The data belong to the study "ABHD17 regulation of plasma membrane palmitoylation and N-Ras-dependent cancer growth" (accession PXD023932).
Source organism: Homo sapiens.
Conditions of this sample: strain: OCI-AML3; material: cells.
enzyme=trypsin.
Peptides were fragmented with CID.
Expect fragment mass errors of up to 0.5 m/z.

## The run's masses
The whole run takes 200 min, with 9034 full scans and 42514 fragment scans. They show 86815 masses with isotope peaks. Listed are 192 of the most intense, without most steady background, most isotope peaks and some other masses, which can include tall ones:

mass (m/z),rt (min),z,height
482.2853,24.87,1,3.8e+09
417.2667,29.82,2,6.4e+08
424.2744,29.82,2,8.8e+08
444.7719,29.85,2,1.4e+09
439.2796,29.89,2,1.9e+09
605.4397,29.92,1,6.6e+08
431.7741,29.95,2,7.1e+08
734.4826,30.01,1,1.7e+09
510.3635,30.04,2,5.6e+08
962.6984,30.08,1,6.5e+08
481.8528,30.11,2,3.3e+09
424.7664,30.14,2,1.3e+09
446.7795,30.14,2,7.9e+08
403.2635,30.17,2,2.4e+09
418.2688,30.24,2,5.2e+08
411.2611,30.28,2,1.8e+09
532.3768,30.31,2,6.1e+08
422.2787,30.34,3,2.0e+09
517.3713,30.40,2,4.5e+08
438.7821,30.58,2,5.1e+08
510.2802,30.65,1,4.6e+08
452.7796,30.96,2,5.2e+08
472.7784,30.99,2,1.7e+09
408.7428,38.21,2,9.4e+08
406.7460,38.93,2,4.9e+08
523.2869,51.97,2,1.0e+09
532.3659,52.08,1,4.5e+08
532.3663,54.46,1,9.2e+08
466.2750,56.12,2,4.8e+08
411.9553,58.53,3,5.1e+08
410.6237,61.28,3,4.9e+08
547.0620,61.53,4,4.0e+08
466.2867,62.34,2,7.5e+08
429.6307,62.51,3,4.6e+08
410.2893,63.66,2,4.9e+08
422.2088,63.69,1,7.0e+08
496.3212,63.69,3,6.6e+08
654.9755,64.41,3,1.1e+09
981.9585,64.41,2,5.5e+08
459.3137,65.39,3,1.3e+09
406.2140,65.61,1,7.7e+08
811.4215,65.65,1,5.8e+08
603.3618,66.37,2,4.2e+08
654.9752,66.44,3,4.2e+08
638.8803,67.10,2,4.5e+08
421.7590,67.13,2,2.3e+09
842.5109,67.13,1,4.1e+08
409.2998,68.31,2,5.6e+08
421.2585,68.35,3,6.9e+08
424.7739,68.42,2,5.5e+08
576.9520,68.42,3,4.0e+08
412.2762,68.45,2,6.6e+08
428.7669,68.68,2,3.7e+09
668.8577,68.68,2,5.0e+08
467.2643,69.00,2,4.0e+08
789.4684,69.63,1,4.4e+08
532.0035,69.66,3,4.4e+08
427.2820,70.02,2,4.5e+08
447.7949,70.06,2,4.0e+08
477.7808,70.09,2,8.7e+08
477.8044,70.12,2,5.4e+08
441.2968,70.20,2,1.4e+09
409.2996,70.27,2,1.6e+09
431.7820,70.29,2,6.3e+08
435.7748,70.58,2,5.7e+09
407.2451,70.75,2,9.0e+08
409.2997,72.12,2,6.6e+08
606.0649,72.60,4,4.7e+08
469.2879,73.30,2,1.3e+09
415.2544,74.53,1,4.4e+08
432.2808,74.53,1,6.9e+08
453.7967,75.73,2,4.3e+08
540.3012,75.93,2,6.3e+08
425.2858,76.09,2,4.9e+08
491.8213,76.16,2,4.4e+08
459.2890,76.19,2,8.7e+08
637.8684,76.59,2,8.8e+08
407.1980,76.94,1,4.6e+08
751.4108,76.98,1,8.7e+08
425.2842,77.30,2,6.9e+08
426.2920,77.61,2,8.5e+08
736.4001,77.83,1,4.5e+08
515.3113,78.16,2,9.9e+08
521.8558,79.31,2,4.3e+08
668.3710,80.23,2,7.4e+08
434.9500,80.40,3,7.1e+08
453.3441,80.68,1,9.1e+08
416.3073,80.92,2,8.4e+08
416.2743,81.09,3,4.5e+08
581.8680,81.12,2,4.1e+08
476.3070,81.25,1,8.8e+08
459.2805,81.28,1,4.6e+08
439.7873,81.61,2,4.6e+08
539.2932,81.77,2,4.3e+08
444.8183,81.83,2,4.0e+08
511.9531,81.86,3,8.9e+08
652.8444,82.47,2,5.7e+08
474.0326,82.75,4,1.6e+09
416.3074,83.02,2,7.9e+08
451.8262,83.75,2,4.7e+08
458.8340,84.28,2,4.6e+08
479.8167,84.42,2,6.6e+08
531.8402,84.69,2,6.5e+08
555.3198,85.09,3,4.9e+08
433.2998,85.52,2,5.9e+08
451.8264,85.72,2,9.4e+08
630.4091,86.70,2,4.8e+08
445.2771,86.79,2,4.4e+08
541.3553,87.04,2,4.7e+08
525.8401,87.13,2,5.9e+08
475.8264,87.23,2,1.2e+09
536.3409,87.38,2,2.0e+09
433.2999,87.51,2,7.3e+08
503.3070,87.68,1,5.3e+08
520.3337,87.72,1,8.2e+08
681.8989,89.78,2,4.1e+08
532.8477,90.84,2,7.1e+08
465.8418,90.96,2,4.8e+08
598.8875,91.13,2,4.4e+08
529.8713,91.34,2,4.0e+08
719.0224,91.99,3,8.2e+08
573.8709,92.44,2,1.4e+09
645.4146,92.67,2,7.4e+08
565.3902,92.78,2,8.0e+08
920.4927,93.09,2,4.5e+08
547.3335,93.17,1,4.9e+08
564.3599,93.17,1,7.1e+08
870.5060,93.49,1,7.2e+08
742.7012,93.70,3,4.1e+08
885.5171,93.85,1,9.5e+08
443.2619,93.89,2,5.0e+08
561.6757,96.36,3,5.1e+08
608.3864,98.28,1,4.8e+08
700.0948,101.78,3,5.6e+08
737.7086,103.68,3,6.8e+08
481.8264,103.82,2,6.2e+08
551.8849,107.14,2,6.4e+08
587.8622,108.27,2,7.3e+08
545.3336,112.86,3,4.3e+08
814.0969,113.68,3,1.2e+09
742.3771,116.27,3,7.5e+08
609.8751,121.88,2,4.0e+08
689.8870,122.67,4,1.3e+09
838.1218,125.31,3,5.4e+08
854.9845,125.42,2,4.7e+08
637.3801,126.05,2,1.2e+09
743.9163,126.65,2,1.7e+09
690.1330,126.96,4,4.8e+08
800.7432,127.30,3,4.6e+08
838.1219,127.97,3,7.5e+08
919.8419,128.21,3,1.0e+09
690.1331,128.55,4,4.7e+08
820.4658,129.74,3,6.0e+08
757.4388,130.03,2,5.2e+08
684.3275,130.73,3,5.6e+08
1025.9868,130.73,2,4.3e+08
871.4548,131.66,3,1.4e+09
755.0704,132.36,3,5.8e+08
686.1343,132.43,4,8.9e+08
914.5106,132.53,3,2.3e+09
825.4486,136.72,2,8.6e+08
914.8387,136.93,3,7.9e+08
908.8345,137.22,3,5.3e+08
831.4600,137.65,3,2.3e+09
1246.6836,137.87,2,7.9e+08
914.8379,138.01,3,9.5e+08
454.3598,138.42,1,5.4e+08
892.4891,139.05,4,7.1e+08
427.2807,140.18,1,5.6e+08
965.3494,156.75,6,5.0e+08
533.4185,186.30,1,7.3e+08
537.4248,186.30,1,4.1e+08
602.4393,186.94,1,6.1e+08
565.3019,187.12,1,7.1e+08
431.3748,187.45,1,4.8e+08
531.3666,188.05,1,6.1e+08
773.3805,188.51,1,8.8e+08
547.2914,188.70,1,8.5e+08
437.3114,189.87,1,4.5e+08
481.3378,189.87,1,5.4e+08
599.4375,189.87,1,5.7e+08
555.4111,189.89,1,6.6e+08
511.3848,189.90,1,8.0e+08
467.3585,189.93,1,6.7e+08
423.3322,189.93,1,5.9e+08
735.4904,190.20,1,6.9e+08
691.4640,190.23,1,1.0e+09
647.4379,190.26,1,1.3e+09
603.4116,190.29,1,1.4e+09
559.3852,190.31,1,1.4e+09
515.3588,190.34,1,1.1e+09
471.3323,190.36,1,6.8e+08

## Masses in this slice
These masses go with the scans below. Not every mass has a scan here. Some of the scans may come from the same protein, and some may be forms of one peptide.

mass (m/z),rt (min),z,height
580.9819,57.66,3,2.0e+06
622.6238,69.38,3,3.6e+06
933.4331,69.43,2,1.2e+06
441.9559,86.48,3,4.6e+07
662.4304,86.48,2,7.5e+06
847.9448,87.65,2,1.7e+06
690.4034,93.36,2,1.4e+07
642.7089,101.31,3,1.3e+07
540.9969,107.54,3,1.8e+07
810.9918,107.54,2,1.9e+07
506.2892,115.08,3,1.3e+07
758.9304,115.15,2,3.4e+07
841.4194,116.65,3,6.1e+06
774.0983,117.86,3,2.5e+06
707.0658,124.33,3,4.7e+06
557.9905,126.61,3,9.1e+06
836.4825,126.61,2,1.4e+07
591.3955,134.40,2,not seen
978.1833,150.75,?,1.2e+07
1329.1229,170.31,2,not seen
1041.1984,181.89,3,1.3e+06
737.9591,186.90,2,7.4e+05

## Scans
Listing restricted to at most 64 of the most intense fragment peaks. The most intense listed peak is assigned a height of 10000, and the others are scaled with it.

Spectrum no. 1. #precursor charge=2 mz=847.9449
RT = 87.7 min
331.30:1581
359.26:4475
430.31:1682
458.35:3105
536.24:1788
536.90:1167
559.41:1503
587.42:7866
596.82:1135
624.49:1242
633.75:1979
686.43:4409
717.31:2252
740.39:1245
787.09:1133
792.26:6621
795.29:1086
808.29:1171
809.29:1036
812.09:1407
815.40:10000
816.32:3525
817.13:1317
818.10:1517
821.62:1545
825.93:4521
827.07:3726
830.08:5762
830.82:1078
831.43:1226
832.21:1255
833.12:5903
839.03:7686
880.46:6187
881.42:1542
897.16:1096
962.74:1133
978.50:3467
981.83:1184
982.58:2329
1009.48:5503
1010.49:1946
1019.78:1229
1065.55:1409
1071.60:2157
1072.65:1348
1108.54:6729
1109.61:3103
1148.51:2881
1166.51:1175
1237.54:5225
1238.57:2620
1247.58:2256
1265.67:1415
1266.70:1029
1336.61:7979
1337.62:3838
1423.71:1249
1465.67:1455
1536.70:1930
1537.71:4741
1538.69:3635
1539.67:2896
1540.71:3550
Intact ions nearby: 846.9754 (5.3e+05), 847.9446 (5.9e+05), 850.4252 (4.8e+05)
Candidate: (tmt)-EVEVEYSTVASPR
ID confidence: almost certain
Other candidates: none
Protein: CMRF35-like molecule 8 (CD300A, Q9UGN4)
Labelled peaks: 331.30 a1; 359.26 b1 or y3; 430.31 a2 or y4; 458.35 b2; 559.41 a3; 587.42 b3; 686.43 b4; 717.31 y7; 815.40 b5; 816.32 b5 13C; 839.03 prec-H2O++; 880.46 y8; 881.42 y8 13C; 978.50 b6; 1009.48 y9; 1010.49 y9 13C; 1065.55 b7; 1108.54 y10; 1109.61 y10 13C; 1148.51 b8-H2O; 1166.51 b8; 1237.54 y11; 1238.57 y11 13C; 1247.58 b9-H2O; 1265.67 b9; 1266.70 b9 13C; 1336.61 y12; 1337.62 y12 13C; 1423.71 b11

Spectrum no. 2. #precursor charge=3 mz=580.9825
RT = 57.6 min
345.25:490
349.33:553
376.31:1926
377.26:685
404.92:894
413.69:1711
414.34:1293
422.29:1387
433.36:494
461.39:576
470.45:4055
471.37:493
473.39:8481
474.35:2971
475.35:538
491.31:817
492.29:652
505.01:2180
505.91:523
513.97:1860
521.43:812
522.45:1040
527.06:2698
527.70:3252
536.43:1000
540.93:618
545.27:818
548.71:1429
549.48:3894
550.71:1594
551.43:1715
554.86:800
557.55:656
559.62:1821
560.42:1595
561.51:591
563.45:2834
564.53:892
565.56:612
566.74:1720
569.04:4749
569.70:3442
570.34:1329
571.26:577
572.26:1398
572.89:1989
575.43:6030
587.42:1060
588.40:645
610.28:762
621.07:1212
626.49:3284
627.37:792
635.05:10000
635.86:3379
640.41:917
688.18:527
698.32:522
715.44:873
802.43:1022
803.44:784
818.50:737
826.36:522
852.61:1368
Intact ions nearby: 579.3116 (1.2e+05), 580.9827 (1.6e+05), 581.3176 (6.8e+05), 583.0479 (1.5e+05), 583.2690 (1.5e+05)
Candidate: (tmt)-AGDHSELSQNPK(tmt)
ID confidence: almost certain
Other candidates: none
Protein: CMRF35-like molecule 8 (CD300A, Q9UGN4)
Labelled peaks: 376.31 y1; 377.26 y1 13C; 404.92 b6-H2O++; 413.69 b6++; 470.45 b7++; 473.39 y2; 474.35 y2 13C; 505.01 b8-H2O++; 513.97 b8++ or y7-H2O++; 566.74 y8++; 569.04 b9-H2O++; 575.43 prec-H2O+++; 587.42 y3; 610.28 b4; 635.05 y9++ or b10++; 715.44 y4; 802.43 y5; 826.36 b6

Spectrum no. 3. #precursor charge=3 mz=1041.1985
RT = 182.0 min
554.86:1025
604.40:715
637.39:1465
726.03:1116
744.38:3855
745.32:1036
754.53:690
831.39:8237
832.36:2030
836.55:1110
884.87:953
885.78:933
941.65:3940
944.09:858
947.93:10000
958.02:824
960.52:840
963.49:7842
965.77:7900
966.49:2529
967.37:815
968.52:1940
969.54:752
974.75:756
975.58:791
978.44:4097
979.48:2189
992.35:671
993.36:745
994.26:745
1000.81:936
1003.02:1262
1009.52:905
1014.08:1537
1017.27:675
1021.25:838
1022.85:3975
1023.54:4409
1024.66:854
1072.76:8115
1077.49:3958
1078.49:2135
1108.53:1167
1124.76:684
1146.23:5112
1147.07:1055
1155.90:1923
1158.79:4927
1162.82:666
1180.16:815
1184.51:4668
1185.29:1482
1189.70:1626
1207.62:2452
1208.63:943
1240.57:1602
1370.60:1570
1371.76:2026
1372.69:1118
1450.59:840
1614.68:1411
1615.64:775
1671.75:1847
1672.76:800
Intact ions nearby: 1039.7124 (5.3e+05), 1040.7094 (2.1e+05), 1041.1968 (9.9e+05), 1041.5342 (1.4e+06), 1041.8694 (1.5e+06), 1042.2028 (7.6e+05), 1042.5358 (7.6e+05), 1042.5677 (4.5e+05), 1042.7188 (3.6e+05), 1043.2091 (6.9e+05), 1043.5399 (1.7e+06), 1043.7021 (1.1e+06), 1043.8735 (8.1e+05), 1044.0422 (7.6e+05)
Candidate: (tmt)-FPYPFQVVYDEGPLYVFSPTEELR
ID confidence: almost certain
Other candidates: none
Protein: Tyrosine-protein kinase BTK (BTK, Q06187)
Labelled peaks: 554.86 b7++; 604.40 b8++; 637.39 b3; 726.03 y12++; 744.38 y6; 745.32 y6 13C; 754.53 y13++; 831.39 y7; 832.36 y7 13C; 836.55 b12++; 884.87 b13++; 941.65 b14++; 958.02 y16++; 960.52 y8-H2O; 978.44 y8; 979.48 y8 13C; 992.35 b6-NH3; 1009.52 b6; 1014.08 b15-H2O++; 1022.85 b15++; 1072.76 b16++; 1077.49 y9; 1078.49 y9 13C; 1108.53 b7; 1146.23 b17++; 1189.70 b18++ or b8-H2O; 1207.62 b8; 1208.63 b8 13C; 1240.57 y10; 1370.60 b9; 1450.59 y12; 1614.68 b11; 1615.64 b11 13C; 1671.75 b12; 1672.76 b12 13C

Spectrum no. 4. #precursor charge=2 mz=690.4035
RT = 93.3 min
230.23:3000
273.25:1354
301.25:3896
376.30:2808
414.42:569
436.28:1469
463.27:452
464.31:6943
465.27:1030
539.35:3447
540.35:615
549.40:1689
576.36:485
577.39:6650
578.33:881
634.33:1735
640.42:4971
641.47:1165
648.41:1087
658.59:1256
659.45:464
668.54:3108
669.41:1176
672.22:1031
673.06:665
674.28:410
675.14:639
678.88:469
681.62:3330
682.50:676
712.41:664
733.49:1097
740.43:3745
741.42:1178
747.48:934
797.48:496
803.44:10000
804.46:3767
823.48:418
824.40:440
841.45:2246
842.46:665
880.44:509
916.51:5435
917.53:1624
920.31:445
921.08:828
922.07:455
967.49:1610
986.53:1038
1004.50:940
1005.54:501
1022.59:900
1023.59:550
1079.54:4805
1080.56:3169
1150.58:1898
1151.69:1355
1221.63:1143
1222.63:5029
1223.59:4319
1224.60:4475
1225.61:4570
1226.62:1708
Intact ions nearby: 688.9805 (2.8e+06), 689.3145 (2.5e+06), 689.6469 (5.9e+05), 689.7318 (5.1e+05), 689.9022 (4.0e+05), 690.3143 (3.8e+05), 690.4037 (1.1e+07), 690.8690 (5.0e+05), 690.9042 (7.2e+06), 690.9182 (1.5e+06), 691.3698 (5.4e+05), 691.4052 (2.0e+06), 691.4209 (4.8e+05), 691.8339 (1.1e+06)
Candidate: (tmt)-AYIYTYK(tmt)
ID confidence: almost certain
Other candidates: none
Protein: Cell death-inducing p53-target protein 1 (CDIP1, Q9H305)
Labelled peaks: 273.25 a1; 301.25 b1; 376.30 y1; 436.28 a2; 464.31 b2; 465.27 b2 13C; 539.35 y2; 549.40 a3; 577.39 b3; 578.33 b3 13C; 640.42 y3; 641.47 y3 13C; 681.62 prec-H2O++; 712.41 a4; 740.43 b4; 741.42 b4 13C; 803.44 y4; 804.46 y4 13C; 823.48 b5-H2O; 824.40 b5-NH3; 841.45 b5; 842.46 b5 13C; 916.51 y5; 917.53 y5 13C; 986.53 b6-H2O; 1004.50 b6; 1005.54 b6 13C; 1079.54 y6; 1080.56 y6 13C

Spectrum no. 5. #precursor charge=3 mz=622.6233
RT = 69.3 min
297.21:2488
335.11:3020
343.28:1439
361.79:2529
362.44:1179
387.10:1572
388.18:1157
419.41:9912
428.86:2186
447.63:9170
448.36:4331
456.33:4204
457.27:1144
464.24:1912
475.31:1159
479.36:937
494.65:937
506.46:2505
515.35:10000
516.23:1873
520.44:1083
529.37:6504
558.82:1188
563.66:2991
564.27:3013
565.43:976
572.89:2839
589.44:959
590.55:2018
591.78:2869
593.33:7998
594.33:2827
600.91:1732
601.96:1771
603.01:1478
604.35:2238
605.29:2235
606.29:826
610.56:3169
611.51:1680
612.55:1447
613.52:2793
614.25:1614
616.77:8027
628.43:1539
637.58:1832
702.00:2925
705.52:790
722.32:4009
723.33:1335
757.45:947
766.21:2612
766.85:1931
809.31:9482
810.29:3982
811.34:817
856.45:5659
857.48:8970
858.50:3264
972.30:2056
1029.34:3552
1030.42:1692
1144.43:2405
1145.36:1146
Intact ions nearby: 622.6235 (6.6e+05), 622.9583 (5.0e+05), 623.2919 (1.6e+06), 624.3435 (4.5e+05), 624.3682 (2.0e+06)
Candidate: (tmt)-IIHEDGYSEEEC(cam)R
ID confidence: almost certain
Other candidates: none
Protein: Guanine nucleotide-binding protein G(i) subunit alpha-2 (GNAI2, P04899)
Labelled peaks: 297.21 b3++ or y4++; 335.11 y2; 343.28 b1; 361.79 b4++ or y5++; 419.41 b5++; 447.63 b6++; 456.33 b2; 457.27 b2 13C; 464.24 y3; 515.35 y8++; 520.44 b7-H2O++; 529.37 b7++; 572.89 y9++ or b8++; 593.33 b3 or y4; 616.77 prec-H2O+++; 628.43 b9-H2O++ or y10-H2O++; 637.58 b9++ or y10++; 702.00 b10++; 722.32 y5; 723.33 y5 13C; 757.45 b11-H2O++; 766.85 b11++; 809.31 y6; 810.29 y6 13C; 972.30 y7; 1029.34 y8; 1030.42 y8 13C; 1144.43 y9; 1145.36 y9 13C

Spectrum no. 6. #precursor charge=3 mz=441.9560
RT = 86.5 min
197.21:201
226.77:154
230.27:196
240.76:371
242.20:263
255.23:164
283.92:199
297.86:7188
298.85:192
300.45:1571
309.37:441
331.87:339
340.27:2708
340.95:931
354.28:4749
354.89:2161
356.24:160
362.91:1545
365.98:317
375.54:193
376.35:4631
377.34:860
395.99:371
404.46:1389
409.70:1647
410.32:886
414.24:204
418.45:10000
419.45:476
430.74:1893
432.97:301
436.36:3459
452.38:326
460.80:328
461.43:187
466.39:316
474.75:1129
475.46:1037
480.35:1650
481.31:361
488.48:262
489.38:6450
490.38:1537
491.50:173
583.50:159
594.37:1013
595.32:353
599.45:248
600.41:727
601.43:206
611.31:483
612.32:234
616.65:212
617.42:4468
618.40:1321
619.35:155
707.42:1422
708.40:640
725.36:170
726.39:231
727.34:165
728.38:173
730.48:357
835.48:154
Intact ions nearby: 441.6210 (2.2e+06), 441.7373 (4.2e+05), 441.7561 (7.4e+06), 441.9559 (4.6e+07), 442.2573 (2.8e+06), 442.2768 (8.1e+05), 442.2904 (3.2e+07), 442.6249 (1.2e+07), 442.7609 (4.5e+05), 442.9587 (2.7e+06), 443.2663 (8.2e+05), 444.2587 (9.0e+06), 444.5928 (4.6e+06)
Candidate: (tmt)-LHNLQIK(tmt)
ID confidence: almost certain
Other candidates: none
Protein: T-lymphocyte activation antigen CD86 (CD86, P42081)
Labelled peaks: 240.76 b2++; 297.86 b3++; 309.37 y3++; 354.28 b4++; 365.98 y4++; 376.35 y1; 377.34 y1 13C; 418.45 b5++; 436.36 prec-H2O+++; 452.38 a2; 474.75 b6++; 480.35 b2; 481.31 b2 13C; 489.38 y2; 490.38 y2 13C; 594.37 b3; 595.32 b3 13C; 599.45 y3-H2O; 600.41 y3-NH3; 601.43 y3-NH3 13C; 617.42 y3; 618.40 y3 13C; 707.42 b4; 708.40 b4 13C; 730.48 y4; 835.48 b5

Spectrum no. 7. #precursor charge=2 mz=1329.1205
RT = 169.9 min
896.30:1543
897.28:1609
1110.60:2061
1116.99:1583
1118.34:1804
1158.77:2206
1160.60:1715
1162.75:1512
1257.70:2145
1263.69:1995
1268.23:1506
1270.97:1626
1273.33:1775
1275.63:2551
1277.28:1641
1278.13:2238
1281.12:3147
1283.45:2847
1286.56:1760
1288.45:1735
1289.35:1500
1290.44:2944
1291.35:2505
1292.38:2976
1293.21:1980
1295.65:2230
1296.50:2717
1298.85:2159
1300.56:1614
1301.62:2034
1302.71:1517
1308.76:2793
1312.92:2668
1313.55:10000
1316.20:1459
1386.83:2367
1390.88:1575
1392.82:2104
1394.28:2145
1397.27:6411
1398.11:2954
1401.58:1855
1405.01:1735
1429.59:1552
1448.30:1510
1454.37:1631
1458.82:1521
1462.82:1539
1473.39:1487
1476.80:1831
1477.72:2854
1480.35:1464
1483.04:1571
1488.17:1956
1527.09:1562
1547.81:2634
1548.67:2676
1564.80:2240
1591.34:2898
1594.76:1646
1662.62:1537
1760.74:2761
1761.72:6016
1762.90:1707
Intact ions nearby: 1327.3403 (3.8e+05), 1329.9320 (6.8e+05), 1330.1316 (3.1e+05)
Candidate: none found

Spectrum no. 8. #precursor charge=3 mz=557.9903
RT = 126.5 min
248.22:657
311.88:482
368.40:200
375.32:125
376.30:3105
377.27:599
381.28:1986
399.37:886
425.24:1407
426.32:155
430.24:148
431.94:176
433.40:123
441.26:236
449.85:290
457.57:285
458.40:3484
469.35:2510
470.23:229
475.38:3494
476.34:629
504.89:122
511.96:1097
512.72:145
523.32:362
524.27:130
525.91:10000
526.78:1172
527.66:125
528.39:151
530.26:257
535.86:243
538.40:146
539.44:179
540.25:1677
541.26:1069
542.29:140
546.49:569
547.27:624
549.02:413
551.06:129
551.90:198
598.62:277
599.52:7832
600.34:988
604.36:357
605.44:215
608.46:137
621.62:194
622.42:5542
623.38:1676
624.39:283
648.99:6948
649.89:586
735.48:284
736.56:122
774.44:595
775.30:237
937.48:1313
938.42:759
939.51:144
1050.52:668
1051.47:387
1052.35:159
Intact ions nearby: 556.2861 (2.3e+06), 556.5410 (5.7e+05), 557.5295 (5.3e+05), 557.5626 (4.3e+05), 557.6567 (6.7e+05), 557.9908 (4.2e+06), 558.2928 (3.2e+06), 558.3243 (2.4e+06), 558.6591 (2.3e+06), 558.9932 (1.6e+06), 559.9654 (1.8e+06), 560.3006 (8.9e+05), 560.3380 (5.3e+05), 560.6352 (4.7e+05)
Candidate: (tmt)-MEVGQYIFVK(tmt)
ID confidence: almost certain
Other candidates: none
Protein: NADPH oxidase 2 (CYBB, P04839)
Labelled peaks: 311.88 y3++; 368.40 y4++; 376.30 y1; 377.27 y1 13C; 449.85 y5++; 469.35 b6++; 475.38 y2; 476.34 y2 13C; 525.91 b7++; 599.52 b8++; 604.36 y3-H2O; 622.42 y3; 623.38 y3 13C; 648.99 b9++; 735.48 y4; 736.56 y4 13C; 774.44 b5; 775.30 b5 13C; 937.48 b6; 938.42 b6 13C; 1050.52 b7; 1051.47 b7 13C

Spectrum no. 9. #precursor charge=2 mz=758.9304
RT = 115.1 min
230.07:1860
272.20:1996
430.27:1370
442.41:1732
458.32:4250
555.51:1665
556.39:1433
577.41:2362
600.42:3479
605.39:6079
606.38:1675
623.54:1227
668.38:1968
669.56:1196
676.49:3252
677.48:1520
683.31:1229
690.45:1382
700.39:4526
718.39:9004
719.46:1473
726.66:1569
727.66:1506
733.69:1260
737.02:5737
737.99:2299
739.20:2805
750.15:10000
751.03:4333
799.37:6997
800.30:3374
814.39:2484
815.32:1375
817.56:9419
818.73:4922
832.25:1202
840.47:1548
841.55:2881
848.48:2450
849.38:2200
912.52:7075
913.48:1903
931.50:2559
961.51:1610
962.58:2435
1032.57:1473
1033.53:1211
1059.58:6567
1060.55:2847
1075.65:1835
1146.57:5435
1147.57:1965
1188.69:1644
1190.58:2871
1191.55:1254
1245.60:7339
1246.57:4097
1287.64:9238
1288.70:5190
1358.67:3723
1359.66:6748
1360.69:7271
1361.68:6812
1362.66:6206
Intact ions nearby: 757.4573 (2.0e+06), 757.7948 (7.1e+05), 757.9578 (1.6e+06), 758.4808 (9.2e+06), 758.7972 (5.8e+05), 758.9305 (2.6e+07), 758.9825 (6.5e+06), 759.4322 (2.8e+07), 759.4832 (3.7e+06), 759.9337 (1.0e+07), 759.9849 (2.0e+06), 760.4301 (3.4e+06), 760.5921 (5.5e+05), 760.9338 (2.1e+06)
Candidate: (tmt)-PMFIVNTNVPR
ID confidence: almost certain
Other candidates: none
Protein: Macrophage migration inhibitory factor (MIF, P14174)
Labelled peaks: 272.20 y2; 430.27 a2; 458.32 b2; 577.41 a3; 605.39 b3; 606.38 b3 13C; 683.31 y6-NH3; 690.45 a4; 700.39 y6; 718.39 b4; 719.46 b4 13C; 750.15 prec-H2O++; 799.37 y7; 800.30 y7 13C; 817.56 b5; 818.73 b5 13C; 912.52 y8; 931.50 b6; 1032.57 b7; 1033.53 b7 13C; 1059.58 y9; 1060.55 y9 13C; 1146.57 b8; 1147.57 b8 13C; 1190.58 y10; 1191.55 y10 13C; 1245.60 b9; 1246.57 b9 13C

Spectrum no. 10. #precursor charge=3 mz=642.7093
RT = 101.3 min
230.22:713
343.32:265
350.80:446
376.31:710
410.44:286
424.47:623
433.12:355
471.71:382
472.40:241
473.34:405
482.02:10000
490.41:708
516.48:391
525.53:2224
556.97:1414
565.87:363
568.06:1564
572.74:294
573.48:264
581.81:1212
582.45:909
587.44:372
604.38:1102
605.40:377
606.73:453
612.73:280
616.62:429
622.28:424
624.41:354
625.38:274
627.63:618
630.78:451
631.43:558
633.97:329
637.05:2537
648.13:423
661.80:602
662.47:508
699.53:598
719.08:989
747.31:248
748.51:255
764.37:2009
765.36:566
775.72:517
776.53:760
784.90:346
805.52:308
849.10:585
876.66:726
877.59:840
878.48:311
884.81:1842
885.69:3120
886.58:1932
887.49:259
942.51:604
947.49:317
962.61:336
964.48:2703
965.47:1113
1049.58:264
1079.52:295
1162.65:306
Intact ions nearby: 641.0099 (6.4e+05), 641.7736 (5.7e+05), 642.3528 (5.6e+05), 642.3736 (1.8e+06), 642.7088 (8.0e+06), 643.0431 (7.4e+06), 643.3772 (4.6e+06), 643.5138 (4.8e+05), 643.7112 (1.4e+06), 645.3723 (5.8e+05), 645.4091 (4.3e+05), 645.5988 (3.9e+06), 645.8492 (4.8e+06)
Candidate: (tmt)-K(tmt)LFDSIC(cam)NNK(tmt)
ID confidence: almost certain
Other candidates: none
Protein: Guanine nucleotide-binding protein G(i) subunit alpha-2 (GNAI2, P04899) (or a close relative)
Labelled peaks: 350.80 b2++; 376.31 y1; 473.34 y2-NH3; 482.02 b4++; 490.41 y2; 525.53 b5++; 581.81 b6++; 587.44 b1; 604.38 y3; 605.40 y3 13C; 637.05 prec-H2O+++; 719.08 b8++; 764.37 y4; 765.36 y4 13C; 877.59 y5; 878.48 y5 13C; 947.49 y6-NH3; 962.61 b4; 964.48 y6; 965.47 y6 13C; 1049.58 b5; 1079.52 y7; 1162.65 b6

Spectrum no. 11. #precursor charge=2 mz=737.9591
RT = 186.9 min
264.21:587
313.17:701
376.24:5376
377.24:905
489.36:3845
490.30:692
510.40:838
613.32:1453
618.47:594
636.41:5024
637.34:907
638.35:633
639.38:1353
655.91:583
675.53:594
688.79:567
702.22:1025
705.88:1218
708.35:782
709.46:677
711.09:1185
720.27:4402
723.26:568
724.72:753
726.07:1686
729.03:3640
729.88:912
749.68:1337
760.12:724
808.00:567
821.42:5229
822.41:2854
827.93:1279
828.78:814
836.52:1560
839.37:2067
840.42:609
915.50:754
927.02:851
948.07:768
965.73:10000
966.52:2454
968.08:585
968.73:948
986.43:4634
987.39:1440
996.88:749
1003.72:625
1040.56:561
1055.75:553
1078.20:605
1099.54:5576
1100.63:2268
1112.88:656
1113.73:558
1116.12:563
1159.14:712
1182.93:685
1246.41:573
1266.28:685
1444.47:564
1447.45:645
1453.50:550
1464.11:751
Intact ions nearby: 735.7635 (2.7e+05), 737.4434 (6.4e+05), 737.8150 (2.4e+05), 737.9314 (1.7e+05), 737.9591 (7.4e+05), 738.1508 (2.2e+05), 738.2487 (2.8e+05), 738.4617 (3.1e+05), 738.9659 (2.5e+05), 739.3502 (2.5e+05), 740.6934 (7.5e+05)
Candidate: (ac)-AAVILESIFLK(tmt)
ID confidence: almost certain
Other candidates: none
Protein: Tyrosine-protein kinase BTK (BTK, Q06187)
Labelled peaks: 376.24 y1; 377.24 y1 13C; 489.36 y2; 490.30 y2 13C; 510.40 b5; 618.47 y3-H2O; 636.41 y3; 637.34 y3 13C; 639.38 b6; 708.35 b7-H2O; 729.03 prec-H2O++; 749.68 y4; 821.42 b8-H2O; 822.41 b8-H2O 13C; 836.52 y5; 839.37 b8; 840.42 b8 13C; 965.73 y6; 986.43 b9; 987.39 b9 13C; 1099.54 b10; 1100.63 b10 13C

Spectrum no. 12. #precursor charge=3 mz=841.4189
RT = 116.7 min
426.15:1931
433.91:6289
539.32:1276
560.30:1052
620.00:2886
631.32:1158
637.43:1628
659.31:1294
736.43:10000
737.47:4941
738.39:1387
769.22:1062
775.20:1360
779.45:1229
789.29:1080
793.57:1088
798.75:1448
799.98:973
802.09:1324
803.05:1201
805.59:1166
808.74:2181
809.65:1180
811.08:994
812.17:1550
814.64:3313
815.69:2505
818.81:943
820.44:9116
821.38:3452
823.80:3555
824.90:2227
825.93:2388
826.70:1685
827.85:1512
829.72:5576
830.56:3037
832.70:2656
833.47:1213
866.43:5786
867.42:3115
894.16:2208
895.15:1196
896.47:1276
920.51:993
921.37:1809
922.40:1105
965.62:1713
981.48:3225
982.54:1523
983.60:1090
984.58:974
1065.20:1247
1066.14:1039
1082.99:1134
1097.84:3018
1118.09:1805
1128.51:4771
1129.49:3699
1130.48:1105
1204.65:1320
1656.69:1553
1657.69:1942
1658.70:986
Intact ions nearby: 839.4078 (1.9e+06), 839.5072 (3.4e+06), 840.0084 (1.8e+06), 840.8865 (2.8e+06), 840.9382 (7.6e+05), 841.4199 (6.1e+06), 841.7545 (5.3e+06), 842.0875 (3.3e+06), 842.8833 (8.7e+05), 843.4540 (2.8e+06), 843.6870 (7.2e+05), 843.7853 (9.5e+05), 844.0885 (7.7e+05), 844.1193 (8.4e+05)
Candidate: (tmt)-YIMVPSGNM(ox)GVFDPTEIHNR
ID confidence: almost certain
Other candidates: none
Protein: Protein cornichon homolog 4 (CNIH4, Q9P003)
Labelled peaks: 426.15 y3; 433.91 y7++; 539.32 y4; 637.43 b3; 736.43 b4; 737.47 b4 13C; 802.09 y14++; 866.43 y7; 867.42 y7 13C; 894.16 y16++; 920.51 b6; 981.48 y8; 982.54 y8 13C; 1128.51 y9; 1129.49 y9 13C; 1656.69 b13; 1657.69 b13 13C

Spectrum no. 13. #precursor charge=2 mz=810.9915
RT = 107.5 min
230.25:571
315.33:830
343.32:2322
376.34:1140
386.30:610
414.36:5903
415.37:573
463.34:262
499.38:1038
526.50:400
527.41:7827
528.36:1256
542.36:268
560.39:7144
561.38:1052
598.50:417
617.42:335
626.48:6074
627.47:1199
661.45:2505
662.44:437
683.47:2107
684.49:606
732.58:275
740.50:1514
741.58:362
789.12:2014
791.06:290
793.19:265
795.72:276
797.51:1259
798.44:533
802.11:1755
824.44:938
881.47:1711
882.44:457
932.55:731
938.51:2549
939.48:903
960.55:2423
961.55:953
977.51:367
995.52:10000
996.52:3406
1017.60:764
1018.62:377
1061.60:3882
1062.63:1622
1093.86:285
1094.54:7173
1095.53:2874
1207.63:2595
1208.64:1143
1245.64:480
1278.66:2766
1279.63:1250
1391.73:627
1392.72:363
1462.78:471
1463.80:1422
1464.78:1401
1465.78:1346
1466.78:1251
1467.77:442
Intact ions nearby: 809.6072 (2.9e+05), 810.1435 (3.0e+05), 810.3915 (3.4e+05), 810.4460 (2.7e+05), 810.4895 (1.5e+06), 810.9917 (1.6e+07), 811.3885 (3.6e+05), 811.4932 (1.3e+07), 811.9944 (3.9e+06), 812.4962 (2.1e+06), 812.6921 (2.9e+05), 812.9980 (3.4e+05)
Candidate: (tmt)-LAIVGGGYTPSK(tmt)
ID confidence: almost certain
Other candidates: none
Protein: Dehydrogenase/reductase SDR family member 9 (DHRS9, Q9BPW9)
Labelled peaks: 315.33 a1; 343.32 b1; 376.34 y1; 386.30 a2; 414.36 b2; 415.37 b2 13C; 463.34 y2; 499.38 a3; 527.41 b3; 528.36 b3 13C; 542.36 y3-H2O; 560.39 y3; 561.38 y3 13C; 598.50 a4; 626.48 b4; 627.47 b4 13C; 661.45 y4; 662.44 y4 13C; 683.47 b5; 684.49 b5 13C; 740.50 b6; 741.58 b6 13C; 797.51 b7; 798.44 b7 13C; 802.11 prec-H2O++; 824.44 y5; 881.47 y6; 882.44 y6 13C; 932.55 a8; 938.51 y7; 939.48 y7 13C; 960.55 b8; 961.55 b8 13C; 977.51 y8-H2O; 995.52 y8; 996.52 y8 13C; 1061.60 b9; 1062.63 b9 13C; 1094.54 y9; 1095.53 y9 13C; 1207.63 y10; 1208.64 y10 13C; 1245.64 b11; 1278.66 y11; 1279.63 y11 13C

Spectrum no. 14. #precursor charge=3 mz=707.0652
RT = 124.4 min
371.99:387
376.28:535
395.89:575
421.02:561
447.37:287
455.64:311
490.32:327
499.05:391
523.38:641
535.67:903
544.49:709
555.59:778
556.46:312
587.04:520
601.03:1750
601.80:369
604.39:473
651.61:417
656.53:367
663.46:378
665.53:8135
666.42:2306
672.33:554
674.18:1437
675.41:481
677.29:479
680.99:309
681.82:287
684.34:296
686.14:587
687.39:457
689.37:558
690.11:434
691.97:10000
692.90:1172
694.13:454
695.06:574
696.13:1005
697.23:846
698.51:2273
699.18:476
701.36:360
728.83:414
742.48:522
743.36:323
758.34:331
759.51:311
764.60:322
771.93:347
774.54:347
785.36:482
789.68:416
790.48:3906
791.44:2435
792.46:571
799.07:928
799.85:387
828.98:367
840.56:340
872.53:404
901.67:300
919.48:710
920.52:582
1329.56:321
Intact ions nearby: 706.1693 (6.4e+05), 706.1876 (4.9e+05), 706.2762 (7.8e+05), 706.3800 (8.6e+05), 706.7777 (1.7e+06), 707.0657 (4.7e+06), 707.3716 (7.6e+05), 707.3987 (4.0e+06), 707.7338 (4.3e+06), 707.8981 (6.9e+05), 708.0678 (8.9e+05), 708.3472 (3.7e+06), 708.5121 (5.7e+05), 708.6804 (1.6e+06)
Candidate: (tmt)-AFGVHVSC(cam)IEPGLFK(tmt)
ID confidence: almost certain
Other candidates: none
Protein: Dehydrogenase/reductase SDR family member 9 (DHRS9, Q9BPW9)
Labelled peaks: 376.28 y1; 523.38 y2; 535.67 b8-H2O++ or b8-NH3++; 544.49 b8++; 601.03 b9++; 604.39 b4; 665.53 b10++; 690.11 y10++; 742.48 b12++; 790.48 y5; 791.44 y5 13C; 799.07 b13++ or y12-H2O++; 840.56 b6; 872.53 b14++; 919.48 y6; 1329.56 b10

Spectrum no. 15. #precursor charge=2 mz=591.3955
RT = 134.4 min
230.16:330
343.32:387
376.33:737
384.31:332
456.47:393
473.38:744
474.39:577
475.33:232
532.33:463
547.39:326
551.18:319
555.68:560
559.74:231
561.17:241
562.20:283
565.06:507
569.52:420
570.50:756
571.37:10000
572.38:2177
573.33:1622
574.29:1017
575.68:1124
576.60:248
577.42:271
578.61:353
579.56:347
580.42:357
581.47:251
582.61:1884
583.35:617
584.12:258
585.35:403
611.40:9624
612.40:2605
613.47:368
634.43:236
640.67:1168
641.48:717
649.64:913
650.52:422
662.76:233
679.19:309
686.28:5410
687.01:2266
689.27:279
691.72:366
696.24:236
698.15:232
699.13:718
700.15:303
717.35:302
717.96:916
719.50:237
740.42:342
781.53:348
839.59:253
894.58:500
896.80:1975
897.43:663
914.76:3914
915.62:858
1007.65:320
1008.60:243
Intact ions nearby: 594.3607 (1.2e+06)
Candidate: (tmt)-LIDPLLLR
ID confidence: highly likely
Other candidates: none
Protein: Solute carrier family 15 member 3 (SLC15A3, Q8IY34)
Labelled peaks: 343.32 b1; 384.31 y3-NH3; 456.47 b2; 571.37 b3; 572.38 b3 13C; 582.61 prec-H2O++; 611.40 y5; 612.40 y5 13C; 781.53 b5; 839.59 y7; 894.58 b6; 1007.65 b7; 1008.60 b7 13C

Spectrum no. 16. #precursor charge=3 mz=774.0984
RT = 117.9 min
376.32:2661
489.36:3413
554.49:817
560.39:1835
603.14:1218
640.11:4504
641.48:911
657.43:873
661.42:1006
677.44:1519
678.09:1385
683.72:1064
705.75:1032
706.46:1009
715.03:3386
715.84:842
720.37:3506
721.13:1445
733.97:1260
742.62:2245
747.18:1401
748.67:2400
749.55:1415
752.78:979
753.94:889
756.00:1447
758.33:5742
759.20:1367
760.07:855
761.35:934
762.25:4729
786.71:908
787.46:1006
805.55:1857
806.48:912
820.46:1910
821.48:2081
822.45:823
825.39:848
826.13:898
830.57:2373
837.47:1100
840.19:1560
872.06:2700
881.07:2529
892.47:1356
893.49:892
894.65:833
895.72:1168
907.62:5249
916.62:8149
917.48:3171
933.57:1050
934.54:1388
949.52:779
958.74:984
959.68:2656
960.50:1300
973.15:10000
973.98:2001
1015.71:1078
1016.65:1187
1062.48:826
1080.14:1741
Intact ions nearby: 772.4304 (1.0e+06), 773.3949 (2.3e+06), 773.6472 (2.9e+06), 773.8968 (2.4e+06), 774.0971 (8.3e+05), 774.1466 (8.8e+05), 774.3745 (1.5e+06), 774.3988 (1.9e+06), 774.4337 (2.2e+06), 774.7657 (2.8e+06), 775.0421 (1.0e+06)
Candidate: (tmt)-GFHVIAAC(cam)LTESGSTALK(tmt)
ID confidence: almost certain
Other candidates: none
Protein: Dehydrogenase/reductase SDR family member 9 (DHRS9, Q9BPW9)
Labelled peaks: 376.32 y1; 489.36 y2; 560.39 y3; 661.42 y4; 715.03 b11++; 733.97 y12++; 758.33 b12++; 805.55 y6; 806.48 y6 13C; 826.13 y14++; 830.57 b14++; 881.07 b15++; 892.47 y7; 893.49 y7 13C; 907.62 b7-H2O or b16-H2O++; 916.62 b16++; 973.15 b17++

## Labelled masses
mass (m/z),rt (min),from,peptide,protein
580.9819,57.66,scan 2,(tmt)-AGDHSELSQNPK(tmt),CD300A
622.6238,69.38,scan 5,(tmt)-IIHEDGYSEEEC(cam)R,GNAI2
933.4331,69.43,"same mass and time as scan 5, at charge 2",(tmt)-IIHEDGYSEEEC(cam)R,GNAI2
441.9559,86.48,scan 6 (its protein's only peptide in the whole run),(tmt)-LHNLQIK(tmt),CD86 (rests on one peptide)
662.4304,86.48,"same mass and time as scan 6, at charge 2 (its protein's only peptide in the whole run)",(tmt)-LHNLQIK(tmt),CD86 (rests on one peptide)
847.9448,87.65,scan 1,(tmt)-EVEVEYSTVASPR,CD300A
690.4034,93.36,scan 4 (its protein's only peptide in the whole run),(tmt)-AYIYTYK(tmt),CDIP1 (rests on one peptide)
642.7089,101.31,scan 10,(tmt)-K(tmt)LFDSIC(cam)NNK(tmt),GNAI2 (or a close relative)
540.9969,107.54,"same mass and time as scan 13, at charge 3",(tmt)-LAIVGGGYTPSK(tmt),DHRS9
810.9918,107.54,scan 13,(tmt)-LAIVGGGYTPSK(tmt),DHRS9
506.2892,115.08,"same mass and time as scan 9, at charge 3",(tmt)-PMFIVNTNVPR,MIF
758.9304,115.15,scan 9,(tmt)-PMFIVNTNVPR,MIF
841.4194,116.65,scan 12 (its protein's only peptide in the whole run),(tmt)-YIMVPSGNM(ox)GVFDPTEIHNR,CNIH4 (rests on one peptide)
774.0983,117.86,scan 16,(tmt)-GFHVIAAC(cam)LTESGSTALK(tmt),DHRS9
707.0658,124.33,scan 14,(tmt)-AFGVHVSC(cam)IEPGLFK(tmt),DHRS9
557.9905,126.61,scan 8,(tmt)-MEVGQYIFVK(tmt),CYBB
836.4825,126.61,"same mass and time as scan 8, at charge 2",(tmt)-MEVGQYIFVK(tmt),CYBB
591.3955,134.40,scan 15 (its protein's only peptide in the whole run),(tmt)-LIDPLLLR,SLC15A3 (rests on one peptide)
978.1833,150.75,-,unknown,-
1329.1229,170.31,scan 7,unknown,-
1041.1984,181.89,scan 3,(tmt)-FPYPFQVVYDEGPLYVFSPTEELR,BTK
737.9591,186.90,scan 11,(ac)-AAVILESIFLK(tmt),BTK

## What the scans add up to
- Scans 1 and 2: 2 peptides of CMRF35-like molecule 8 (CD300A, Q9UGN4). These scans cover residues 210-221 and 250-262 of its 299 residues.
- Scans 3 and 11: 2 peptides of Tyrosine-protein kinase BTK (BTK, Q06187). These scans cover residues 2-12 and 98-121 of its 659 residues.
- Scans 5 and 10: 2 peptides of Guanine nucleotide-binding protein G(i) subunit alpha-2 (GNAI2, P04899). These scans cover residues 55-67 and 249-258 of its 355 residues. 1 of the peptides could also come from a close relative.
- Scans 13, 14 and 16: 3 peptides of Dehydrogenase/reductase SDR family member 9 (DHRS9, Q9BPW9). These scans cover residues 53-70, 169-180 and 196-210 of its 319 residues.